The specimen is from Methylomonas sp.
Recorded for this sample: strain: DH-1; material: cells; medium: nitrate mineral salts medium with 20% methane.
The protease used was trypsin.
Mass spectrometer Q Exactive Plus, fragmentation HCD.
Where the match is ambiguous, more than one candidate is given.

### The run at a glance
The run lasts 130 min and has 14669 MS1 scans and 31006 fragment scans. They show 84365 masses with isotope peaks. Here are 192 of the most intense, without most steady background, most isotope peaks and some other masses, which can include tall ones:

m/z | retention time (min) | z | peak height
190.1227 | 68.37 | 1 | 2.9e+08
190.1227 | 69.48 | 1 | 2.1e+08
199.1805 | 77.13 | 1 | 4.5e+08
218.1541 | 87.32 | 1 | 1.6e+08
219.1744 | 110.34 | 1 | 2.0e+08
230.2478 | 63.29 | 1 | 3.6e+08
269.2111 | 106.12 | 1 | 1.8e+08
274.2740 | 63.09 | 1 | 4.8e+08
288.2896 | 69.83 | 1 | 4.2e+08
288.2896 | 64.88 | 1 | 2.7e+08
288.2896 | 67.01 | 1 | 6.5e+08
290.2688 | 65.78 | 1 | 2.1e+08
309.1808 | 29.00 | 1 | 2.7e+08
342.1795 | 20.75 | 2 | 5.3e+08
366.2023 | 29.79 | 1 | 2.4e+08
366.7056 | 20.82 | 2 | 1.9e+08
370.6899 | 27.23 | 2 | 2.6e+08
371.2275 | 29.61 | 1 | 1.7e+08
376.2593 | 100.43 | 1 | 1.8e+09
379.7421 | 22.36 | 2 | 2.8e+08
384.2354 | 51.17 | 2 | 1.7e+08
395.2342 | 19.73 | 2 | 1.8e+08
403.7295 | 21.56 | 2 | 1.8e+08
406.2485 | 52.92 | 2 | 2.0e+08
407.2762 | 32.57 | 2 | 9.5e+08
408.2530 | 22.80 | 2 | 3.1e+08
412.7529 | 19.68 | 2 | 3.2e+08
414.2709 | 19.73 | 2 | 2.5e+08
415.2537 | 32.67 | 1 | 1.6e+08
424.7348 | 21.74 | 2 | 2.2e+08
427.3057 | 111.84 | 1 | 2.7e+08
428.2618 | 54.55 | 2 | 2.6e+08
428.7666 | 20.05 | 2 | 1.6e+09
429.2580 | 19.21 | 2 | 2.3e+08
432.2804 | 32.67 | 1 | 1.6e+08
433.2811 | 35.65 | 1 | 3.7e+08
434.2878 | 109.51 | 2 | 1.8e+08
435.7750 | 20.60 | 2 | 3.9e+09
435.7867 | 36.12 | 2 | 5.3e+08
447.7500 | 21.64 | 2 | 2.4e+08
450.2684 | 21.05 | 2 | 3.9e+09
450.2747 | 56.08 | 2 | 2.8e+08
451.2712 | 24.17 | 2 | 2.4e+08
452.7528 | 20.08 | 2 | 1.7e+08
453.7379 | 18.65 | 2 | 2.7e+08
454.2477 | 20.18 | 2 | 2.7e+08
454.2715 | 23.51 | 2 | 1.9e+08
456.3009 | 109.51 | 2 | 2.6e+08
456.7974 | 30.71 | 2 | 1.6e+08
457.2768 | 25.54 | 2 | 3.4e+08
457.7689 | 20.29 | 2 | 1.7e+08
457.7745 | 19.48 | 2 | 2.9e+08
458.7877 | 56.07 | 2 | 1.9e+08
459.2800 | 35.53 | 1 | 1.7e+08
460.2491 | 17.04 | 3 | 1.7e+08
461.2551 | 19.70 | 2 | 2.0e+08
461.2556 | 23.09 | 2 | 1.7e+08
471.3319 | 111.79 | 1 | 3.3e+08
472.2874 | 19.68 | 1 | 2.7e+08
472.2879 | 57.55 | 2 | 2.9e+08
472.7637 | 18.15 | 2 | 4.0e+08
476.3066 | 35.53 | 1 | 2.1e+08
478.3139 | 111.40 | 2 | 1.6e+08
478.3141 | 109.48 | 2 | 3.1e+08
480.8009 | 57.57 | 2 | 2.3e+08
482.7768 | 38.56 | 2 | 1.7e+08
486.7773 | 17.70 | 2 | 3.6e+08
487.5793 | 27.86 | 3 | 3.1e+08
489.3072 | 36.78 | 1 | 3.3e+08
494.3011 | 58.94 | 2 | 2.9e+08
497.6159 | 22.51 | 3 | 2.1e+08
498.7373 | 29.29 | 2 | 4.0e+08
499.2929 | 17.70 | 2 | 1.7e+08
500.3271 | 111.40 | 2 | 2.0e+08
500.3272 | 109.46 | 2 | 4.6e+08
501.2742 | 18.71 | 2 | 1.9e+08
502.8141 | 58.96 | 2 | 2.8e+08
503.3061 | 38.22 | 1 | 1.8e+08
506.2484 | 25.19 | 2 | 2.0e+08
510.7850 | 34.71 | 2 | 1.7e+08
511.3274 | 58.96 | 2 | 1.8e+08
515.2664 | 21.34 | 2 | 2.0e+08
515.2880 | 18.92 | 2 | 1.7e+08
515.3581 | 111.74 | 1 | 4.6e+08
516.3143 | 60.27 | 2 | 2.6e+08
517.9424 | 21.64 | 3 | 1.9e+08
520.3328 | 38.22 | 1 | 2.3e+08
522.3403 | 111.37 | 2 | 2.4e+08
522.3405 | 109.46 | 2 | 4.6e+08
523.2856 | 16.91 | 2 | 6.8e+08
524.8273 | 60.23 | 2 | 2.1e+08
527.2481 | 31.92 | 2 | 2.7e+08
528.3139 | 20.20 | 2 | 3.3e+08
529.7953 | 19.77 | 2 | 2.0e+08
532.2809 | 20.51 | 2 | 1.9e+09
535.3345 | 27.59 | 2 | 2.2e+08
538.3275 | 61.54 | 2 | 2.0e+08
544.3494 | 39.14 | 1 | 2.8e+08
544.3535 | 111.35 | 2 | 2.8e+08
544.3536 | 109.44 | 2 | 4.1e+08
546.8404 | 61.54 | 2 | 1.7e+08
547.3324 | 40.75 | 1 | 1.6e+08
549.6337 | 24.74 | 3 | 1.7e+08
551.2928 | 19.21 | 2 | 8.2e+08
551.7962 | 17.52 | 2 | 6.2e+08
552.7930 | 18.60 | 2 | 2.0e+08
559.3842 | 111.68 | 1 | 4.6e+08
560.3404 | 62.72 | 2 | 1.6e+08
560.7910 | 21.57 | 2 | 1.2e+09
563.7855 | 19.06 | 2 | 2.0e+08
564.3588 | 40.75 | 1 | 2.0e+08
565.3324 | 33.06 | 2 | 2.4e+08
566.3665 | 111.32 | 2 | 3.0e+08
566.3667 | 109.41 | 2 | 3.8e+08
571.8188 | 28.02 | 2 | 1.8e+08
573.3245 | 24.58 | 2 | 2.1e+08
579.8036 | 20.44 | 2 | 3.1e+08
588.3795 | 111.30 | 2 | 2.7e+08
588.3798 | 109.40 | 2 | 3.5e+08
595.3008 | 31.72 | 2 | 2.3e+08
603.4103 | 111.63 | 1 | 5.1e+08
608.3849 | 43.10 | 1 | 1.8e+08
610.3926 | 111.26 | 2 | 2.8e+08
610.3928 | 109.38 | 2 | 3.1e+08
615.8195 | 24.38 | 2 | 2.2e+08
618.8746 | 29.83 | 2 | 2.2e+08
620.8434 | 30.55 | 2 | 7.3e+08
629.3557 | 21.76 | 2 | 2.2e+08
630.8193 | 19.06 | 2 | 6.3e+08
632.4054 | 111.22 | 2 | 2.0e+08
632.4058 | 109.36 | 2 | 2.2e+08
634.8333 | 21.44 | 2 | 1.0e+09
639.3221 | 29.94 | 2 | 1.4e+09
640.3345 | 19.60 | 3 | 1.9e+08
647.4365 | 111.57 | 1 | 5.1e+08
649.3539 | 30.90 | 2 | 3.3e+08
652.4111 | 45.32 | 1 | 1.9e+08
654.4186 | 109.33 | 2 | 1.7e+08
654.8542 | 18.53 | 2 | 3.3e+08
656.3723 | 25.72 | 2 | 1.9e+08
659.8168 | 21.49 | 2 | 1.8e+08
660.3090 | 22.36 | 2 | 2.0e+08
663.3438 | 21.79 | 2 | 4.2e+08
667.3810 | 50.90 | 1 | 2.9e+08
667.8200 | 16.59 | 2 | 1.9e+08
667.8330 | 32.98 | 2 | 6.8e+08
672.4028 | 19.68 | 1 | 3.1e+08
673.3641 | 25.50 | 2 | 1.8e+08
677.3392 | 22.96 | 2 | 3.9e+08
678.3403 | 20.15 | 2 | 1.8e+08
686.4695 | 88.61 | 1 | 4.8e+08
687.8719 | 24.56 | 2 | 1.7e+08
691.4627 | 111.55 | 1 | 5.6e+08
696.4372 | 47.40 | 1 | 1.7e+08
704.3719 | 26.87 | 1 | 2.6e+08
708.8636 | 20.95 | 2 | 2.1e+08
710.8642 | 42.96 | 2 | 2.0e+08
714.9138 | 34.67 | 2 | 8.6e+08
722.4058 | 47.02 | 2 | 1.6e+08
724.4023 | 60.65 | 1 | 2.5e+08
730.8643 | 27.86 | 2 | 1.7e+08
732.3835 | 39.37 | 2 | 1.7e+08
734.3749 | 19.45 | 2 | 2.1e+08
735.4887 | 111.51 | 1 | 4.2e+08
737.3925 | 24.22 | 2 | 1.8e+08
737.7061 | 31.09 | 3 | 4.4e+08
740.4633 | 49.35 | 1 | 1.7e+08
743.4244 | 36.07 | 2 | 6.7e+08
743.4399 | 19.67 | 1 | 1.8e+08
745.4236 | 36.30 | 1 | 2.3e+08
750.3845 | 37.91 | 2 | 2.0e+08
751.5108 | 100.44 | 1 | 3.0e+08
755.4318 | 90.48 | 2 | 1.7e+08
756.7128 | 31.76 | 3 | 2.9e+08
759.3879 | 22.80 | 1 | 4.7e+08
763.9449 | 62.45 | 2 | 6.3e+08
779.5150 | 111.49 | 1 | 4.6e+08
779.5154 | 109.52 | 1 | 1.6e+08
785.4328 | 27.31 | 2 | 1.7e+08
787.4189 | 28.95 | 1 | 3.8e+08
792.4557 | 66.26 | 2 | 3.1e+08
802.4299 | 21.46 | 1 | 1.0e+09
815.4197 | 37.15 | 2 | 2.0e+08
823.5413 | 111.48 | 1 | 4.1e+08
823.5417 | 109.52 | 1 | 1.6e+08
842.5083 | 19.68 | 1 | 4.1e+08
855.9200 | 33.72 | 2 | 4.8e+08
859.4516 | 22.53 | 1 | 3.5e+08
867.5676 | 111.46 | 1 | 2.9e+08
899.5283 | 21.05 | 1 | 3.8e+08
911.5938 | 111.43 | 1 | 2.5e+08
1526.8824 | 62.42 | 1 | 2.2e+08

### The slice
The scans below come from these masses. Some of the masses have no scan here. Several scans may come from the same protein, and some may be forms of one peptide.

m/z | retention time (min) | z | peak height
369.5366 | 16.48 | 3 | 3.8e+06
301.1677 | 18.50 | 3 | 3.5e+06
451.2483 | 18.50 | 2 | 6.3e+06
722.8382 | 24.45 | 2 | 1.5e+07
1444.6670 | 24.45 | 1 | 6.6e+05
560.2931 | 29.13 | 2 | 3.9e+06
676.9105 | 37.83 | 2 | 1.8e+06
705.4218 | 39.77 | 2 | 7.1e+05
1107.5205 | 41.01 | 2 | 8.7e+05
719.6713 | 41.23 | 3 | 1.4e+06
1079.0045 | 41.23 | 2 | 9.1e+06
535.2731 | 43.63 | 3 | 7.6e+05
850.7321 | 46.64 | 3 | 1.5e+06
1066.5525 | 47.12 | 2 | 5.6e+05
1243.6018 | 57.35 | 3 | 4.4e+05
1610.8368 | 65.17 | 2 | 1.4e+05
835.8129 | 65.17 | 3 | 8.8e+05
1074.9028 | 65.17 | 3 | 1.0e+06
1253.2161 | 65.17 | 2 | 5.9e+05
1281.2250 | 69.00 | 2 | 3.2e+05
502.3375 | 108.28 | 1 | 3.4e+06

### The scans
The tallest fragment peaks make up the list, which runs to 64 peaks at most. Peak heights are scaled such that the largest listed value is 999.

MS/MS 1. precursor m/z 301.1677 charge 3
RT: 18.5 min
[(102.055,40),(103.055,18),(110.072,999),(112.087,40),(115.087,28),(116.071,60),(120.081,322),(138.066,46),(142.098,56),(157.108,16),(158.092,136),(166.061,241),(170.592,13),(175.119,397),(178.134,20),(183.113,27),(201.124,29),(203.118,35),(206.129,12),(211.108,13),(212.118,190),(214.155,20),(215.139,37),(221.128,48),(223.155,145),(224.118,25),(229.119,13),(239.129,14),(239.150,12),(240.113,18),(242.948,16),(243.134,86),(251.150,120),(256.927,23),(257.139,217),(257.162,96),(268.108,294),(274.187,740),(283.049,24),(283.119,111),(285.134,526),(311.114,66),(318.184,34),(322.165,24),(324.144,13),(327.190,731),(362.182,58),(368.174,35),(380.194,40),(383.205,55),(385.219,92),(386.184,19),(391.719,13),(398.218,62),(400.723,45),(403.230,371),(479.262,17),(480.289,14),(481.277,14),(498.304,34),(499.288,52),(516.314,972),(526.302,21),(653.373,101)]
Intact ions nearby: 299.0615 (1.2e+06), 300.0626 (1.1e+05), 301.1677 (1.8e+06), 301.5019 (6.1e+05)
Interpreted peaks: 110.072 (immonium H) | 516.314 (y4) | 274.187 (y2) | 327.190 (y5++) | 285.134 (FH internal) | 175.119 (y1) | 403.230 (y3) | 120.081 (immonium F) | 257.139 (FH-CO internal) | 223.155 (HL-CO internal) | 158.092 (y1-NH3) | 251.150 (HL internal) | 653.373 (y5) | 257.162 (y2-NH3) | 385.219 (y3-H2O) | 243.134 (LE internal) | 398.218 (FHL internal) | 362.182 (HLE-H2O internal) | 499.288 (y4-NH3) | 221.128 (a2) | 400.723 (y6++) | 102.055 (immonium E) | 112.087 (immonium R-NH3) | 380.194 (HLE internal) | 215.139 (LE-CO internal) | 368.174 (b3-H2O) | 498.304 (y4-H2O) | 318.184 (y5-H2O++) | 201.124 (EV-CO internal) | 386.184 (b3) | 479.262 (HLEV internal) | 157.108 (y1-H2O) | 391.719 (y6-H2O++) | 229.119 (EV internal) | 211.108 (EV-H2O internal)
Matches:
- TFHLEVR (99%)

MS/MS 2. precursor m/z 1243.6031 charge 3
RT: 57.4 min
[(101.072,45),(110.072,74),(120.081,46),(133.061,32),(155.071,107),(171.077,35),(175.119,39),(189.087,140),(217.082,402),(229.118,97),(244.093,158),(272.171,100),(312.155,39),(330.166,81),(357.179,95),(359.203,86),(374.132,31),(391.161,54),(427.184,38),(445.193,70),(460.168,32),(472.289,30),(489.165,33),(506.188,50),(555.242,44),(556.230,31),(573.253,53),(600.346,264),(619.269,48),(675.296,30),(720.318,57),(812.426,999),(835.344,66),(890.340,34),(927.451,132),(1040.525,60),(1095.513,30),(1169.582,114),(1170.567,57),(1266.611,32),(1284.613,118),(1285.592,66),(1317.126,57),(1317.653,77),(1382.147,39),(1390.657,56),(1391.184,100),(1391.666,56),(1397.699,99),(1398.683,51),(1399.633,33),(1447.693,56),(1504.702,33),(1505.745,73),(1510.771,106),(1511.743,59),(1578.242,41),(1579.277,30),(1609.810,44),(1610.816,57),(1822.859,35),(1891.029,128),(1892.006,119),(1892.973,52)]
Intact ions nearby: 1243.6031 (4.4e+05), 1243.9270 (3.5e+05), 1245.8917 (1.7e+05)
Interpreted peaks: 812.426 (y7) | 217.082 (b2) | 600.346 (y5) | 244.093 (DQ internal) | 189.087 (a2) | 927.451 (y8) | 1891.029 (y17) | 1284.613 (y11) | 1169.582 (y10) | 1510.771 (y13) | 272.171 (y2) | 1397.699 (y12) | 229.118 (ID internal) | 357.179 (IDQ internal) | 359.203 (y3) | 330.166 (b3) | 110.072 (immonium H) | 445.193 (b4) | 835.344 (b7) | 1040.525 (y9) | 720.318 (b6) | 1317.126 (y23++) | 1390.657 (y24++) | 391.161 (DQF internal) | 573.253 (b5) | 506.188 (DQFD internal) | 120.081 (immonium F) | 101.072 (immonium Q) | 555.242 (b5-H2O) | 175.119 (y1) | 312.155 (b3-H2O) | 1382.147 (y24-NH3++) | 427.184 (b4-H2O) | 1266.611 (y22++) | 556.230 (b5-NH3) | 1095.513 (b9) | 472.289 (y4)
Matches:
- SEIDQFDLFTSQEC(cam)HPALVLLDELDPDQLSPR isolated at M+1 (95%)

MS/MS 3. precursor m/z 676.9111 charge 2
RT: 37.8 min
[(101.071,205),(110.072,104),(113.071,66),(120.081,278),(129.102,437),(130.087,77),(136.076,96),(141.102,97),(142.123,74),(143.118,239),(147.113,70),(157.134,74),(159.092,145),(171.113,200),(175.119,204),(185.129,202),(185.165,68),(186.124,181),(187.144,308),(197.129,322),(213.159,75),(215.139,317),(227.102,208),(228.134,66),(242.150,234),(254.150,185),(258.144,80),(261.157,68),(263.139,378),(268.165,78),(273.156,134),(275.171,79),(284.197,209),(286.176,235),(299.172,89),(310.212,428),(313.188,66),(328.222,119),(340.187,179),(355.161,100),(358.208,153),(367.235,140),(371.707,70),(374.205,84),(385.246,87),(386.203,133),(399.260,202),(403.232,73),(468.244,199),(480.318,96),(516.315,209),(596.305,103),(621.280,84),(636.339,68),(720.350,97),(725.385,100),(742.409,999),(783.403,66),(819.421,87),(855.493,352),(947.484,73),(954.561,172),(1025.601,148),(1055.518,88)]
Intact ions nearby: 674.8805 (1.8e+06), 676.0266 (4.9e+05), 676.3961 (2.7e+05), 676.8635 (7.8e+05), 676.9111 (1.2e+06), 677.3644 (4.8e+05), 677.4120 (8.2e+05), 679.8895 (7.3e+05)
Interpreted peaks: 742.409 (y6) | 129.102 (y1-H2O) | 310.212 (b3-H2O) | 855.493 (y7) | 197.129 (b2-H2O) | 215.139 (b2) | 187.144 (a2) | 143.118 (AV-CO internal) | 286.176 (TLA internal) | 242.150 (LQ internal) | 284.197 (LAV internal) | 516.315 (y4) | 227.102 (PE internal) | 101.071 (immonium Q) | 185.129 (LA internal) | 399.260 (b4) | 171.113 (AV internal) | 468.244 (PELQ internal) | 340.187 (LPE internal) | 954.561 (y8) | 1025.601 (y9) | 386.203 (y3-NH3) | 328.222 (b3) | 596.305 (PELQQ internal) | 725.385 (y6-NH3) | 480.318 (b5-H2O) | 385.246 (TLAV internal) | 258.144 (y2-NH3) | 275.171 (y2) | 268.165 (TLA-H2O internal) | 130.087 (y1-NH3) | 213.159 (VL internal) | 157.134 (LA-CO internal) | 403.232 (y3) | 147.113 (y1) | 371.707 (y6++) | 185.165 (VL-CO internal)
Matches:
- LTLAVLPELQQK (99%)

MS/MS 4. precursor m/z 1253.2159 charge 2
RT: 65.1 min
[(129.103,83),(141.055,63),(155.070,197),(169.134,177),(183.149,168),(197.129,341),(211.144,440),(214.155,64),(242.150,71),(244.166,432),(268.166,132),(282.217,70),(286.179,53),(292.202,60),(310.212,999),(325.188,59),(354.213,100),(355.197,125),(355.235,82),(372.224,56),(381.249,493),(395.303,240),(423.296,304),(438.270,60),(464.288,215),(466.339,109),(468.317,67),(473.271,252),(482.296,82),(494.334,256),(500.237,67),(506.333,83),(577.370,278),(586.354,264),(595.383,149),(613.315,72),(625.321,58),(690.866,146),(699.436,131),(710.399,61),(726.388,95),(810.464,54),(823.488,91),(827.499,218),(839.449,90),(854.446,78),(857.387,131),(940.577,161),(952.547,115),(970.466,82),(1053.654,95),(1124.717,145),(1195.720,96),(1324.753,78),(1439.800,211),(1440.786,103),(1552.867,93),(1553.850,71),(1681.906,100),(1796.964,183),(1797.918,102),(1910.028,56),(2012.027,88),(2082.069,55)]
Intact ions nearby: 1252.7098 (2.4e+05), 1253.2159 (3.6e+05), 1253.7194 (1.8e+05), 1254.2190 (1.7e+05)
Interpreted peaks: 310.212 (b3) | 381.249 (PVIA internal) | 211.144 (b2) | 244.166 (y2) | 197.129 (PV internal) | 423.296 (b4) | 577.370 (b6-H2O) | 586.354 (y5) | 494.334 (b5) | 473.271 (y4) | 395.303 (a4) | 827.499 (y7) | 1439.800 (y13) | 1796.964 (y16) | 169.134 (PV-CO internal) | 183.149 (a2) | 940.577 (y8) | 595.383 (b6) | 1124.717 (y10) | 699.436 (y6) | 355.197 (y3-NH3) | 952.547 (b9) | 466.339 (a5) | 1681.906 (y15) | 354.213 (y3-H2O) | 1195.720 (y11) | 1053.654 (y9) | 1552.867 (y14) | 823.488 (b8) | 129.103 (y1-H2O) | 482.296 (PVIAT internal) | 355.235 (LIQ internal) | 242.150 (IQ internal) | 282.217 (a3) | 468.317 (LIQI internal) | 214.155 (IQ-CO internal) | 292.202 (b3-H2O) | 1910.028 (y17) | 372.224 (y3) | 810.464 (y7-NH3)
Matches:
- LPVIATLDELDEAALIQILTQPK isolated at M+1 (99%)

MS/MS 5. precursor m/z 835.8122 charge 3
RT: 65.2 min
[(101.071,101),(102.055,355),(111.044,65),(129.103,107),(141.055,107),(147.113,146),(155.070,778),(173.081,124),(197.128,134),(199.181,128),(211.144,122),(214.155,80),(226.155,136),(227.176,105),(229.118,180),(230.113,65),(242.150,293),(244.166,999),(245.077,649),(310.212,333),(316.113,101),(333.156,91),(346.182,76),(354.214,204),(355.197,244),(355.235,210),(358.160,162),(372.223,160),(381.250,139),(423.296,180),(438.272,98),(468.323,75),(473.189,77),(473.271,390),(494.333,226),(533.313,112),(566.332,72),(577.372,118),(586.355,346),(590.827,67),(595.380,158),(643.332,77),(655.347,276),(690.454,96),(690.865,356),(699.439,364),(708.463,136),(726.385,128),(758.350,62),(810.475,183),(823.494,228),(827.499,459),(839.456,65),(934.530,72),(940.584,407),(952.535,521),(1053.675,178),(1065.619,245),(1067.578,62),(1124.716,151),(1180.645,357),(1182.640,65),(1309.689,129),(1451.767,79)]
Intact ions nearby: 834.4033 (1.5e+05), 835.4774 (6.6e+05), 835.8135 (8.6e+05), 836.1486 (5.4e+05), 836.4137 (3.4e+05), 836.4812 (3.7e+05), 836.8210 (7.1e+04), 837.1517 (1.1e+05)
Interpreted peaks: 244.166 (y2) | 245.077 (DE internal) | 952.535 (b9) | 827.499 (y7) | 940.584 (y8) | 473.271 (y4) | 699.439 (y6) | 1180.645 (b11) | 102.055 (immonium E) | 586.355 (y5) | 310.212 (b3) | 242.150 (IQ internal) | 1065.619 (b10) | 355.197 (y3-NH3) | 823.494 (b8) | 494.333 (b5) | 355.235 (LIQ internal) | 354.214 (y3-H2O) | 810.475 (y7-NH3) | 229.118 (LD internal) | 423.296 (b4) | 1053.675 (y9) | 358.160 (LDE internal) | 372.223 (y3) | 595.380 (b6) | 147.113 (y1) | 381.250 (PVIA internal) | 708.463 (b7) | 226.155 (y2-H2O) | 197.128 (PV internal) | 1309.689 (b12) | 199.181 (LI-CO internal) | 211.144 (b2) | 577.372 (b6-H2O) | 129.103 (y1-H2O) | 227.176 (LI internal) | 101.071 (immonium Q) | 316.113 (DEA internal) | 690.454 (b7-H2O) | 214.155 (IQ-CO internal) | 1451.767 (b14) | 473.189 (DELD internal) | 934.530 (b9-H2O) | 230.113 (TQ internal)
Matches:
- LPVIATLDELDEAALIQILTQPK isolated at M+1 (75%)
- PLVIATLDELDEAALIQILTQPK isolated at M+1 (25%)

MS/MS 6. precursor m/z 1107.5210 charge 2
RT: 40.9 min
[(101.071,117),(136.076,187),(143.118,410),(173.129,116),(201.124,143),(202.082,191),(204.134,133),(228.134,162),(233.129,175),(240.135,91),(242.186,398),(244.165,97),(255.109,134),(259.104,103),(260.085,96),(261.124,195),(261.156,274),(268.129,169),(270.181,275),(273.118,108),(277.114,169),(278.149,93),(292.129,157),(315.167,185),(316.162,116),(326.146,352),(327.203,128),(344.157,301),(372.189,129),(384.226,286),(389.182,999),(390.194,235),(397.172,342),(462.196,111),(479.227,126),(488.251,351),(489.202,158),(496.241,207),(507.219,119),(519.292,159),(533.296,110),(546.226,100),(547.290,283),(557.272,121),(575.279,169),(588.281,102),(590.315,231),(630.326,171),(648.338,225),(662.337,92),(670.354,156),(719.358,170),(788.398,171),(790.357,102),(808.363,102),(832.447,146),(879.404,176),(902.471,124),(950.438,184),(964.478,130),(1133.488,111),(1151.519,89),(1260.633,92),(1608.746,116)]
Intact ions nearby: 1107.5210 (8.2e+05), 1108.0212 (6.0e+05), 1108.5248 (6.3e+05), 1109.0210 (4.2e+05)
Interpreted peaks: 326.146 (b5-H2O) | 344.157 (b5) | 261.156 (y2) | 390.194 (y3) | 590.315 (y5) | 136.076 (immonium Y) | 719.358 (y6) | 292.129 (GAY internal) | 832.447 (y7) | 255.109 (b4-H2O) | 204.134 (y1) | 372.189 (y3-H2O) | 479.227 (a6) | 507.219 (b6) | 1608.746 (y14) | 316.162 (a5) | 273.118 (b4) | 588.281 (b7-H2O)
Matches:
- SGAGAYVC(cam)GEETSLLESLEGK(cam) (20%)
- SGAGAYVC(cam)GEETSLLESLE(cam)GK (20%)

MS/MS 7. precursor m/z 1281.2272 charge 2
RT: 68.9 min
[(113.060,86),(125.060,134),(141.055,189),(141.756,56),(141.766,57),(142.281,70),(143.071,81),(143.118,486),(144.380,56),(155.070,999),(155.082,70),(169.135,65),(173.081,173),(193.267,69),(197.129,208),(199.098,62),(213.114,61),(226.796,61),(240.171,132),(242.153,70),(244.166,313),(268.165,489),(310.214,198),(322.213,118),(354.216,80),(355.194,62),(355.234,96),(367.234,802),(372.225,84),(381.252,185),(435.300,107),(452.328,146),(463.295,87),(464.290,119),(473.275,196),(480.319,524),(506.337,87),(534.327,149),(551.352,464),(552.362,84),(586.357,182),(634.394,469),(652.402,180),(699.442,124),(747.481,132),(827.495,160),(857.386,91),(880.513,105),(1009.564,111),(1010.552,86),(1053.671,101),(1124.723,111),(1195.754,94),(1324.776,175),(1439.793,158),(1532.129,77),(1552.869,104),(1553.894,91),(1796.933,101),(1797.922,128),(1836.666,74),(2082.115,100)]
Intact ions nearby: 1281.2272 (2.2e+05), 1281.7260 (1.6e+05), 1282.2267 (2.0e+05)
Interpreted peaks: 367.234 (b3) | 480.319 (b4) | 268.165 (b2) | 143.118 (a1) | 634.394 (b6-H2O) | 551.352 (b5) | 244.166 (y2) | 197.129 (PV internal) | 310.214 (PVI internal) | 473.275 (y4) | 381.252 (PVIA internal) | 586.357 (y5) | 652.402 (b6) | 1324.776 (y12) | 827.495 (y7) | 1439.793 (y13) | 747.481 (b7-H2O) | 240.171 (a2) | 1797.922 (y16 iso1) | 699.442 (y6) | 1009.564 (b9) | 1124.723 (y10) | 880.513 (b8) | 1552.869 (y14) | 1053.671 (y9) | 1796.933 (y16) | 2082.115 (y19) | 355.234 (LIQ internal) | 1195.754 (y11) | 372.225 (y3) | 354.216 (y3-H2O) | 169.135 (PV-CO internal) | 355.194 (y3-NH3)
Matches:
- (cam)-LPVIATLDELDEAALIQILTQPK (75%)

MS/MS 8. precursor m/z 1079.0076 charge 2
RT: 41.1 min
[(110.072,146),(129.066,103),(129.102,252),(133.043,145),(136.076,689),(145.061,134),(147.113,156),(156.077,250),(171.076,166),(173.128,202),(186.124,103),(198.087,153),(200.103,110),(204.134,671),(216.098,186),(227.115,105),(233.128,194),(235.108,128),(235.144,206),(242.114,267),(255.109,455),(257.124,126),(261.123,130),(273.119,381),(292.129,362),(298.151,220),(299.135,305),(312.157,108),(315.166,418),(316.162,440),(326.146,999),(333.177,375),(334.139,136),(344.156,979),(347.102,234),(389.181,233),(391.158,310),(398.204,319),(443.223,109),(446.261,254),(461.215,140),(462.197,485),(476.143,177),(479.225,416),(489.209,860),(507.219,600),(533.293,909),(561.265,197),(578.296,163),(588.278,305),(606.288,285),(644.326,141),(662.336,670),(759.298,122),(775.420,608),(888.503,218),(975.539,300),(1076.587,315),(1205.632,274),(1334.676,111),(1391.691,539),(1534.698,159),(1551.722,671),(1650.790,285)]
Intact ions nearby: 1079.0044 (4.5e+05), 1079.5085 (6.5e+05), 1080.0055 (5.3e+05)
Interpreted peaks: 326.146 (b5-H2O) | 344.156 (b5) | 533.293 (y5) | 489.209 (b6-H2O) | 136.076 (immonium Y) | 204.134 (y2) | 1551.722 (y14) | 662.336 (y6) | 775.420 (y7) | 507.219 (b6) | 1391.691 (y13) | 255.109 (b4-H2O) | 316.162 (a5) | 315.166 (y3-H2O) | 479.225 (a6) | 273.119 (b4) | 333.177 (y3) | 292.129 (GAY internal) | 1076.587 (y10) | 588.278 (b7-H2O) | 975.539 (y9) | 606.288 (b7) | 1650.790 (y15) | 1205.632 (y11) | 446.261 (y4) | 129.102 (y1-H2O) | 347.102 (C(cam)GE internal) | 888.503 (y8) | 216.098 (b3) | 476.143 (C(cam)GEE internal) | 578.296 (a7) | 1534.698 (y14-NH3) | 147.113 (y1) | 198.087 (b3-H2O) | 133.043 (immonium C(cam)) | 644.326 (y6-H2O) | 145.061 (b2) | 235.108 (AY internal) | 257.124 (GAGA internal) | 1334.676 (y12) | 200.103 (AGA internal) | 186.124 (y2-H2O) | 129.066 (GA internal)
Matches:
- SGAGAYVC(cam)GEETSLLESLEGK (99%)

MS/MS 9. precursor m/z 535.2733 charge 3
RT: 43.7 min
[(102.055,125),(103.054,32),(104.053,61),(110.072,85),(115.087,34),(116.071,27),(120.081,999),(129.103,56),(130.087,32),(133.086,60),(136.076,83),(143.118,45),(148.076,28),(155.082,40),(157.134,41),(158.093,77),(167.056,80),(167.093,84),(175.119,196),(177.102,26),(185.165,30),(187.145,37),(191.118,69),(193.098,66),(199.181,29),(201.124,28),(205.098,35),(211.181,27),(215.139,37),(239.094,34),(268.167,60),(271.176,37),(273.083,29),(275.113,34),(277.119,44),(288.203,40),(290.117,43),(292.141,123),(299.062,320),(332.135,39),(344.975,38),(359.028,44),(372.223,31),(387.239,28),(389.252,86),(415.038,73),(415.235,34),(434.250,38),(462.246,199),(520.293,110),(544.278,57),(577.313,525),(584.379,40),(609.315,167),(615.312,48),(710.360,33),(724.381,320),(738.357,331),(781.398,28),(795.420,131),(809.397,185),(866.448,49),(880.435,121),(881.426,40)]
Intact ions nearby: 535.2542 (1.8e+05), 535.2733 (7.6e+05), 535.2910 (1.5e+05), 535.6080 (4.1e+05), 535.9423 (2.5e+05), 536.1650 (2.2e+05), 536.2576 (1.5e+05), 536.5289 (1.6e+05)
Interpreted peaks: 120.081 (immonium F) | 577.313 (y5) | 738.357 (b6) | 724.381 (y6) | 462.246 (b4) | 175.119 (y1) | 809.397 (b7) | 609.315 (b5) | 795.420 (y7) | 102.055 (immonium E) | 292.141 (b2) | 880.435 (b8) | 520.293 (y4) | 389.252 (y3) | 110.072 (immonium H) | 167.093 (a1) | 158.093 (y1-NH3) | 104.053 (immonium M) | 268.167 (PGL internal) | 544.278 (PGLFE internal) | 866.448 (y8) | 615.312 (PGLFEA internal) | 277.119 (FE internal) | 290.117 (GMT internal) | 288.203 (y2) | 155.082 (PG internal) | 434.250 (a4) | 187.145 (TL-CO internal) | 271.176 (y2-NH3) | 215.139 (TL internal) | 205.098 (FG internal) | 415.235 (PGLF internal) | 710.360 (a6) | 372.223 (y3-NH3) | 781.398 (a7) | 177.102 (FG-CO internal)
Matches:
- H(cam)PGLFEAAFGMTLR (35%)
- (cam)-HPGLFEAAFGMTLR (30%)

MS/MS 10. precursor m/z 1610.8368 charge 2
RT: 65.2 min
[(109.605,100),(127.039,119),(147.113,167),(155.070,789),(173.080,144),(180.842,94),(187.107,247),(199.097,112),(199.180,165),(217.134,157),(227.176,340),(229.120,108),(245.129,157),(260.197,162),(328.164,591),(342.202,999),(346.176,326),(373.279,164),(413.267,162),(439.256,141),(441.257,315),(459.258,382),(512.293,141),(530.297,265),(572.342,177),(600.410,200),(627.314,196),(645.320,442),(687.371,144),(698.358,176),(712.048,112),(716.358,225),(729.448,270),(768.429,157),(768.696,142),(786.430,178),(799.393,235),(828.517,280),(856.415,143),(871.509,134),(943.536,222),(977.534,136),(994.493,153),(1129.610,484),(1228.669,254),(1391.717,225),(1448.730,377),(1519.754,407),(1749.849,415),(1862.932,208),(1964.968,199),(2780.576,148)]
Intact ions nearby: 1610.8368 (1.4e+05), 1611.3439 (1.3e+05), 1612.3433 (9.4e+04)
Interpreted peaks: 342.202 (b3) | 328.164 (PFT-H2O internal) | 1129.610 (y10) | 645.320 (PFTIAD internal) | 459.258 (PFTI internal) | 227.176 (b2) | 346.176 (PFT internal) | 828.517 (y7) | 729.448 (y6) | 530.297 (PFTIA internal) | 1228.669 (y11) | 1391.717 (y12) | 943.536 (y8) | 600.410 (y5) | 786.430 (b7) | 147.113 (y1) | 199.180 (a2) | 373.279 (y3) | 260.197 (y2) | 768.429 (b7-H2O)
Matches:
- LLDVPFTIADATTLTEAGYVGEDVENIILK (90%)

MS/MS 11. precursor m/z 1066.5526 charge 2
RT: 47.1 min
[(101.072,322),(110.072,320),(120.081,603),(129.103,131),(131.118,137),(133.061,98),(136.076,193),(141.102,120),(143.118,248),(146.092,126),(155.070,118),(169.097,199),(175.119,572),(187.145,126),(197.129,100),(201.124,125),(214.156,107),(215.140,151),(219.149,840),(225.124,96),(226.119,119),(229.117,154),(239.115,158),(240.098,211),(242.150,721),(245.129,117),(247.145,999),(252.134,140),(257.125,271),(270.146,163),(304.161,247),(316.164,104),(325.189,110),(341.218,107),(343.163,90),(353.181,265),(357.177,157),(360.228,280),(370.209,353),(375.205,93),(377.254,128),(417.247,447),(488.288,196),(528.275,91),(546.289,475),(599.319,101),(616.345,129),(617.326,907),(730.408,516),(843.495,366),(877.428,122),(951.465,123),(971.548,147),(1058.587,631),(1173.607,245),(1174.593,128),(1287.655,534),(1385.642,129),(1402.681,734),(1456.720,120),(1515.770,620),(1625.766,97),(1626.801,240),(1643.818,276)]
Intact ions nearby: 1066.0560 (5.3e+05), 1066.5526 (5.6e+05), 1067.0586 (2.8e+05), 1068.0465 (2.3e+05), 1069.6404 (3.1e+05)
Interpreted peaks: 247.145 (b2) | 617.326 (y5) | 219.149 (a2) | 1402.681 (y12) | 242.150 (LQ internal) | 1058.587 (y9) | 1515.770 (y13) | 120.081 (immonium F) | 175.119 (y1) | 1287.655 (y11) | 730.408 (y6) | 546.289 (y4) | 417.247 (y3) | 843.495 (y7) | 370.209 (LQQ internal) | 101.072 (immonium Q) | 360.228 (b3) | 1643.818 (y14) | 257.125 (QQ internal) | 304.161 (y2) | 1173.607 (y10) | 1626.801 (y14-NH3) | 488.288 (b4) | 357.177 (QLD internal) | 229.117 (LD internal) | 971.548 (y8) | 1385.642 (y12-NH3) | 616.345 (b5) | 201.124 (LD-CO internal) | 877.428 (y15-H2O++) | 341.218 (VLQ internal) | 214.156 (LQ-CO internal) | 599.319 (b5-NH3) | 528.275 (y4-H2O) | 343.163 (LDN internal)
Matches:
- FVLQQLDNDSQLLAEIER isolated at M+1 (99%)

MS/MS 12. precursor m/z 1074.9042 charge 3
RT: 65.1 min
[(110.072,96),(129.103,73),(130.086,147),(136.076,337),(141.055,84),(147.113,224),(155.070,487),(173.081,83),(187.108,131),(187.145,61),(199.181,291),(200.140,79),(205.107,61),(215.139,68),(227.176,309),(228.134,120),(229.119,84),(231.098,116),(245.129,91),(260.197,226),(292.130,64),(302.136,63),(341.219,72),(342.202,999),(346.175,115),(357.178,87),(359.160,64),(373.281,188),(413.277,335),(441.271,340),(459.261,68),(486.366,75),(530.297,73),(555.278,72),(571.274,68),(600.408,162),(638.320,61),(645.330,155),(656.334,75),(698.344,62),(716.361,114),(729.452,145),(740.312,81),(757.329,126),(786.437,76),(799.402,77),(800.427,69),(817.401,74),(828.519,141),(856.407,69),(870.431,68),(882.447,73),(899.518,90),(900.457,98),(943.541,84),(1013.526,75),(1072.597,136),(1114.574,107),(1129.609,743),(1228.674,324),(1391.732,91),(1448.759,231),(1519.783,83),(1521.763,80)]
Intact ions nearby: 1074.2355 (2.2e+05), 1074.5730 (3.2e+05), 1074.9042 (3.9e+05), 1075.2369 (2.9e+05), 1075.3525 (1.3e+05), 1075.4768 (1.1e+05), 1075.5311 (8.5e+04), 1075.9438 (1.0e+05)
Interpreted peaks: 342.202 (b3) | 1129.609 (y10) | 441.271 (b4) | 136.076 (immonium Y) | 413.277 (a4) | 1228.674 (y11) | 227.176 (b2) | 199.181 (a2) | 1448.759 (y13) | 260.197 (y2) | 147.113 (y1) | 373.281 (y3) | 600.408 (y5) | 130.086 (y1-NH3) | 729.452 (y6) | 828.519 (y7) | 1072.597 (y9) | 228.134 (NI internal) | 231.098 (TE internal) | 346.175 (PFT internal) | 1391.732 (y12) | 245.129 (PF internal) | 899.518 (b8) | 357.178 (ENI internal) | 943.541 (y8) | 229.119 (LD internal) | 200.140 (NI-CO internal) | 786.437 (b7) | 486.366 (y4) | 129.103 (y1-H2O) | 530.297 (PFTIA internal) | 341.219 (NII internal) | 215.139 (TI internal) | 459.261 (PFTI internal) | 292.130 (AGY internal) | 302.136 (TEA internal) | 187.145 (y3++)
Matches:
- LLDVPFTIADATTLTEAGYVGEDVENIILK isolated at M+2 (99%)

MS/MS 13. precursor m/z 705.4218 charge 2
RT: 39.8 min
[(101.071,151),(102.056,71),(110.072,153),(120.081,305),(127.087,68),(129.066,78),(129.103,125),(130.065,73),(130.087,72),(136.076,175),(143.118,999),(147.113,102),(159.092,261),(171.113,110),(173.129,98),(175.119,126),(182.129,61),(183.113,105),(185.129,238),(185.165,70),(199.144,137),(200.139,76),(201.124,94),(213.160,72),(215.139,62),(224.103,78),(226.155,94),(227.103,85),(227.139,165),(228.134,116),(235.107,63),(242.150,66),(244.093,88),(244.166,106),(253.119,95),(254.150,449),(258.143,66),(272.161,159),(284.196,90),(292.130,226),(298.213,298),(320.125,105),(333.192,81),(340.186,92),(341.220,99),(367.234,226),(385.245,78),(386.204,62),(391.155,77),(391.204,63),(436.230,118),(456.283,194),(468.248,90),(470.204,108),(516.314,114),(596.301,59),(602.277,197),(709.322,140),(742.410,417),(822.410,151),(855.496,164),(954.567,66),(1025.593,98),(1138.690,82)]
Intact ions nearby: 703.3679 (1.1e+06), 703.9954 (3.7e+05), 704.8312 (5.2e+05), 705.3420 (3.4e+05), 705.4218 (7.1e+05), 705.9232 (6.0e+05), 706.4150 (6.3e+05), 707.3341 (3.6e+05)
Relative to scan 3, this peptide measures about 57.02 Da heavier. Recurring here: that scan's y1, y4, y6, y7, y8 and y9. Moved by the same mass: that scan's b2 to 272.161, b3 to 385.245, b4 to 456.283.
Interpreted peaks: 143.118 (a1) | 254.150 (b2-H2O) | 742.410 (y6) | 367.234 (b3-H2O) | 456.283 (b4) | 855.496 (y7) | 272.161 (b2) | 101.071 (immonium Q) | 129.103 (y1-H2O) | 516.314 (y4) | 171.113 (b1) | 244.166 (a2) | 147.113 (y1) | 1025.593 (y9) | 340.186 (LPE internal) | 468.248 (PELQ internal) | 284.196 (LAV internal) | 1138.690 (y10) | 385.245 (b3) | 130.087 (y1-NH3) | 102.056 (immonium E) | 258.143 (y2-NH3) | 954.567 (y8) | 386.204 (y3-NH3) | 596.301 (PELQQ internal)
Matches:
- (cam)-LTLAVLPELQQK (85%)

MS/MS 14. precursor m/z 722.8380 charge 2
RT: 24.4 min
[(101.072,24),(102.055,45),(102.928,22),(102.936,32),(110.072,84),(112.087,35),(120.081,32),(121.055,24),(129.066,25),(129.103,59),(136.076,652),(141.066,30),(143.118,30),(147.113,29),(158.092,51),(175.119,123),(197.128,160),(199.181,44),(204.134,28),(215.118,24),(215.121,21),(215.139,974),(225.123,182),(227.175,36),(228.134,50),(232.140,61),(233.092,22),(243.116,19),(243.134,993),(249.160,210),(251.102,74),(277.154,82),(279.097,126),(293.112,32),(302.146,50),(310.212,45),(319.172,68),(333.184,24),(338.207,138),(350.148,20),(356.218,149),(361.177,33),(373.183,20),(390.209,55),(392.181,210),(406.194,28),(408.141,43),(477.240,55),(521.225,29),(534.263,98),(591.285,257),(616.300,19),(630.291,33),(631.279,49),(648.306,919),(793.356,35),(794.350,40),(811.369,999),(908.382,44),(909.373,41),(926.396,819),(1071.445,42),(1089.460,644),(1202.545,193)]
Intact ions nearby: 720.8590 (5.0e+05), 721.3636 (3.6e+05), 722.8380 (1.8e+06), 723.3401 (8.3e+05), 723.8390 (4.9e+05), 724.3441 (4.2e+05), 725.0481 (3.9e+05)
Interpreted peaks: 811.369 (y9) | 243.134 (b2) | 215.139 (a2) | 648.306 (y8) | 926.396 (y10) | 136.076 (immonium Y) | 1089.460 (y11) | 591.285 (y7) | 392.181 (LYD internal) | 249.160 (LY-CO internal) | 1202.545 (y12) | 225.123 (b2-H2O) | 356.218 (b3) | 338.207 (b3-H2O) | 279.097 (YD internal) | 175.119 (y1) | 534.263 (y6) | 277.154 (LY internal) | 251.102 (YD-CO internal) | 319.172 (y3) | 232.140 (y2) | 477.240 (y5) | 390.209 (y4) | 158.092 (y1-NH3) | 302.146 (y3-NH3) | 631.279 (y8-NH3) | 102.055 (a1) | 908.382 (y10-H2O) | 199.181 (LL-CO internal) | 1071.445 (y11-H2O) | 909.373 (y10-NH3) | 794.350 (y9-NH3) | 227.175 (LL internal) | 112.087 (immonium R-NH3) | 793.356 (y9-H2O) | 630.291 (y8-H2O) | 373.183 (y4-NH3) | 616.300 (b5-H2O)
Matches:
- ELLYDYGGGSASGR (99%)

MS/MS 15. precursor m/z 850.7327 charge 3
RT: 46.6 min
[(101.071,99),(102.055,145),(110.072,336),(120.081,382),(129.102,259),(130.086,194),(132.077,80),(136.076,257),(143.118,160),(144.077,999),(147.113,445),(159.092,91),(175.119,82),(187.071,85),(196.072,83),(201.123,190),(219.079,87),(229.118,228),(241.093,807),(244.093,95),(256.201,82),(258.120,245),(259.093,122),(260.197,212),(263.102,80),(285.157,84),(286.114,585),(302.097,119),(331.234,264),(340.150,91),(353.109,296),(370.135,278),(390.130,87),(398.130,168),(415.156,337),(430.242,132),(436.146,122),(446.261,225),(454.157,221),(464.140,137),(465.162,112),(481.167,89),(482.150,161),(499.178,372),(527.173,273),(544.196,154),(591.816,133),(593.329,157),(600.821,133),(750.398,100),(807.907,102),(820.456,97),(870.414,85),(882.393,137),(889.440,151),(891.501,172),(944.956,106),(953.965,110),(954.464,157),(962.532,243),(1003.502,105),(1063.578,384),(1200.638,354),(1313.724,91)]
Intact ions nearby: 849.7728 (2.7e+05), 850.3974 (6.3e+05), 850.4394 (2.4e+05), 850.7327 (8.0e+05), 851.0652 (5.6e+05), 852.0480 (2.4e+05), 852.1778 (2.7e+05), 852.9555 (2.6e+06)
Interpreted peaks: none made
Matches: no reliable match

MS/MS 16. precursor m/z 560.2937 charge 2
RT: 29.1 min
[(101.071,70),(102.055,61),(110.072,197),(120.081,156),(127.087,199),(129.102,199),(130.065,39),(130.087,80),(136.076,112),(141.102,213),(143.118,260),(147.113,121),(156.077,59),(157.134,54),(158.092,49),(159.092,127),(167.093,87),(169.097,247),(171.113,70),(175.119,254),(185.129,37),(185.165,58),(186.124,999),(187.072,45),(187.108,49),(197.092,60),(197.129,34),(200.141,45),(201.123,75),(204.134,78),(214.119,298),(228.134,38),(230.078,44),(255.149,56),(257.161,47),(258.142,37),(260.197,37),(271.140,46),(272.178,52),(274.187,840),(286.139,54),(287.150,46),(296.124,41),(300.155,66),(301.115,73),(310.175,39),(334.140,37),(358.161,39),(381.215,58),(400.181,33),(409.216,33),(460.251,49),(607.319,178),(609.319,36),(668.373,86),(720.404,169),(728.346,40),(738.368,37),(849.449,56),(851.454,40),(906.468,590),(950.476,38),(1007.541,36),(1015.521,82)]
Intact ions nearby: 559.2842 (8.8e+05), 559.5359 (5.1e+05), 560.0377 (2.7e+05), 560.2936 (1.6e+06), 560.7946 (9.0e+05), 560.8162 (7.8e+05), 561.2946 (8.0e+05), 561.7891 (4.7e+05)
Interpreted peaks: 186.124 (a2) | 274.187 (y2) | 906.468 (y8) | 214.119 (b2) | 175.119 (y1) | 607.319 (y5) | 720.404 (y6) | 120.081 (immonium F) | 300.155 (GEI internal) | 102.055 (immonium E) | 197.092 (b2-NH3) | 849.449 (y7) | 286.139 (VGE internal) | 460.251 (y4) | 158.092 (y1-NH3) | 257.161 (y2-NH3) | 271.140 (b3) | 187.072 (GE internal) | 334.140 (FAD internal) | 400.181 (b4)
Matches:
- NVGEIFADVR (99%)
Looks chimeric with: IGVIEDIAYK/2 at m/z 560.82, with 147.113 (y1) | 171.113 (b2) | 310.175 (y2) | 381.215 (y3) | 738.368 (y6) | 851.454 (y7) | 1007.541 (y9)

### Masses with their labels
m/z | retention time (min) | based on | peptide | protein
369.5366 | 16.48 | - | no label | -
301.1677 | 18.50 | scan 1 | TFHLEVR | NADH-quinone oxidoreductase subunit F (A0A177NKZ2)
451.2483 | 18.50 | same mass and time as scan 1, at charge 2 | TFHLEVR | NADH-quinone oxidoreductase subunit F (A0A177NKZ2)
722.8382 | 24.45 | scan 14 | ELLYDYGGGSASGR | NADH-quinone oxidoreductase subunit F (A0A177NKZ2)
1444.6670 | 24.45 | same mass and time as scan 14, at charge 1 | ELLYDYGGGSASGR | NADH-quinone oxidoreductase subunit F (A0A177NKZ2)
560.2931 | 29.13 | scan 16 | NVGEIFADVR | clpX
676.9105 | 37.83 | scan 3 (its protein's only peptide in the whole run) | LTLAVLPELQQK | mutS (rests on one peptide)
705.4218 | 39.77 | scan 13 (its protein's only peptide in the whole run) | (cam)-LTLAVLPELQQK | mutS (rests on one peptide)
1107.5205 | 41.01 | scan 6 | SGAGAYVC(cam)GEETSLLESLEGK(cam) (only a guess) | NADH-quinone oxidoreductase subunit F (A0A177NKZ2), if the peptide is right
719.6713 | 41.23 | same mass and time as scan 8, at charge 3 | SGAGAYVC(cam)GEETSLLESLEGK | NADH-quinone oxidoreductase subunit F (A0A177NKZ2)
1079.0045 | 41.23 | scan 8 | SGAGAYVC(cam)GEETSLLESLEGK | NADH-quinone oxidoreductase subunit F (A0A177NKZ2)
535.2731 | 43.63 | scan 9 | H(cam)PGLFEAAFGMTLR (only a guess) | NADH-quinone oxidoreductase subunit F (A0A177NKZ2), if the peptide is right
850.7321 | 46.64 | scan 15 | no label | -
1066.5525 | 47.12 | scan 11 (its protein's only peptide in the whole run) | FVLQQLDNDSQLLAEIER isolated at M+1 | mutS (rests on one peptide)
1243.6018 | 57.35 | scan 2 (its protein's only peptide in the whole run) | SEIDQFDLFTSQEC(cam)HPALVLLDELDPDQLSPR isolated at M+1 | mutS (rests on one peptide)
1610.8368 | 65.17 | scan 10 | LLDVPFTIADATTLTEAGYVGEDVENIILK | clpX
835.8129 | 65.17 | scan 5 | LPVIATLDELDEAALIQILTQPK isolated at M+1 (uncertain) | clpX, if the peptide is right
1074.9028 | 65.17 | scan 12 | LLDVPFTIADATTLTEAGYVGEDVENIILK isolated at M+2 | clpX
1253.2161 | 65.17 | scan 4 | LPVIATLDELDEAALIQILTQPK isolated at M+1 | clpX
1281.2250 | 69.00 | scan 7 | (cam)-LPVIATLDELDEAALIQILTQPK (uncertain) | clpX, if the peptide is right
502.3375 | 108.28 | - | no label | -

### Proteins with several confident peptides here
- Scans 1, 8 and 14: 3 peptides of NADH-quinone oxidoreductase subunit F (A1507_10655, A0A177NKZ2, Methylomonas koyamae). These scans cover residues 255-282 and 361-374 of its 514 residues. Scans 6 and 9 may belong here too.
- Scans 2, 3, 11 and 13: 3 peptides of DNA mismatch repair protein MutS (mutS, A0A177N5R6, Methylomonas koyamae). These scans cover residues 162-179, 379-390 and 817-848 of its 866 residues.
- Scans 4, 10, 12 and 16: 3 peptides of ATP-dependent Clp protease ATP-binding subunit ClpX (clpX, A0A177M071, Methylomonas methanica). These scans cover residues 136-165, 282-291 and 308-330 of its 425 residues. Scans 5 and 7 may belong here too.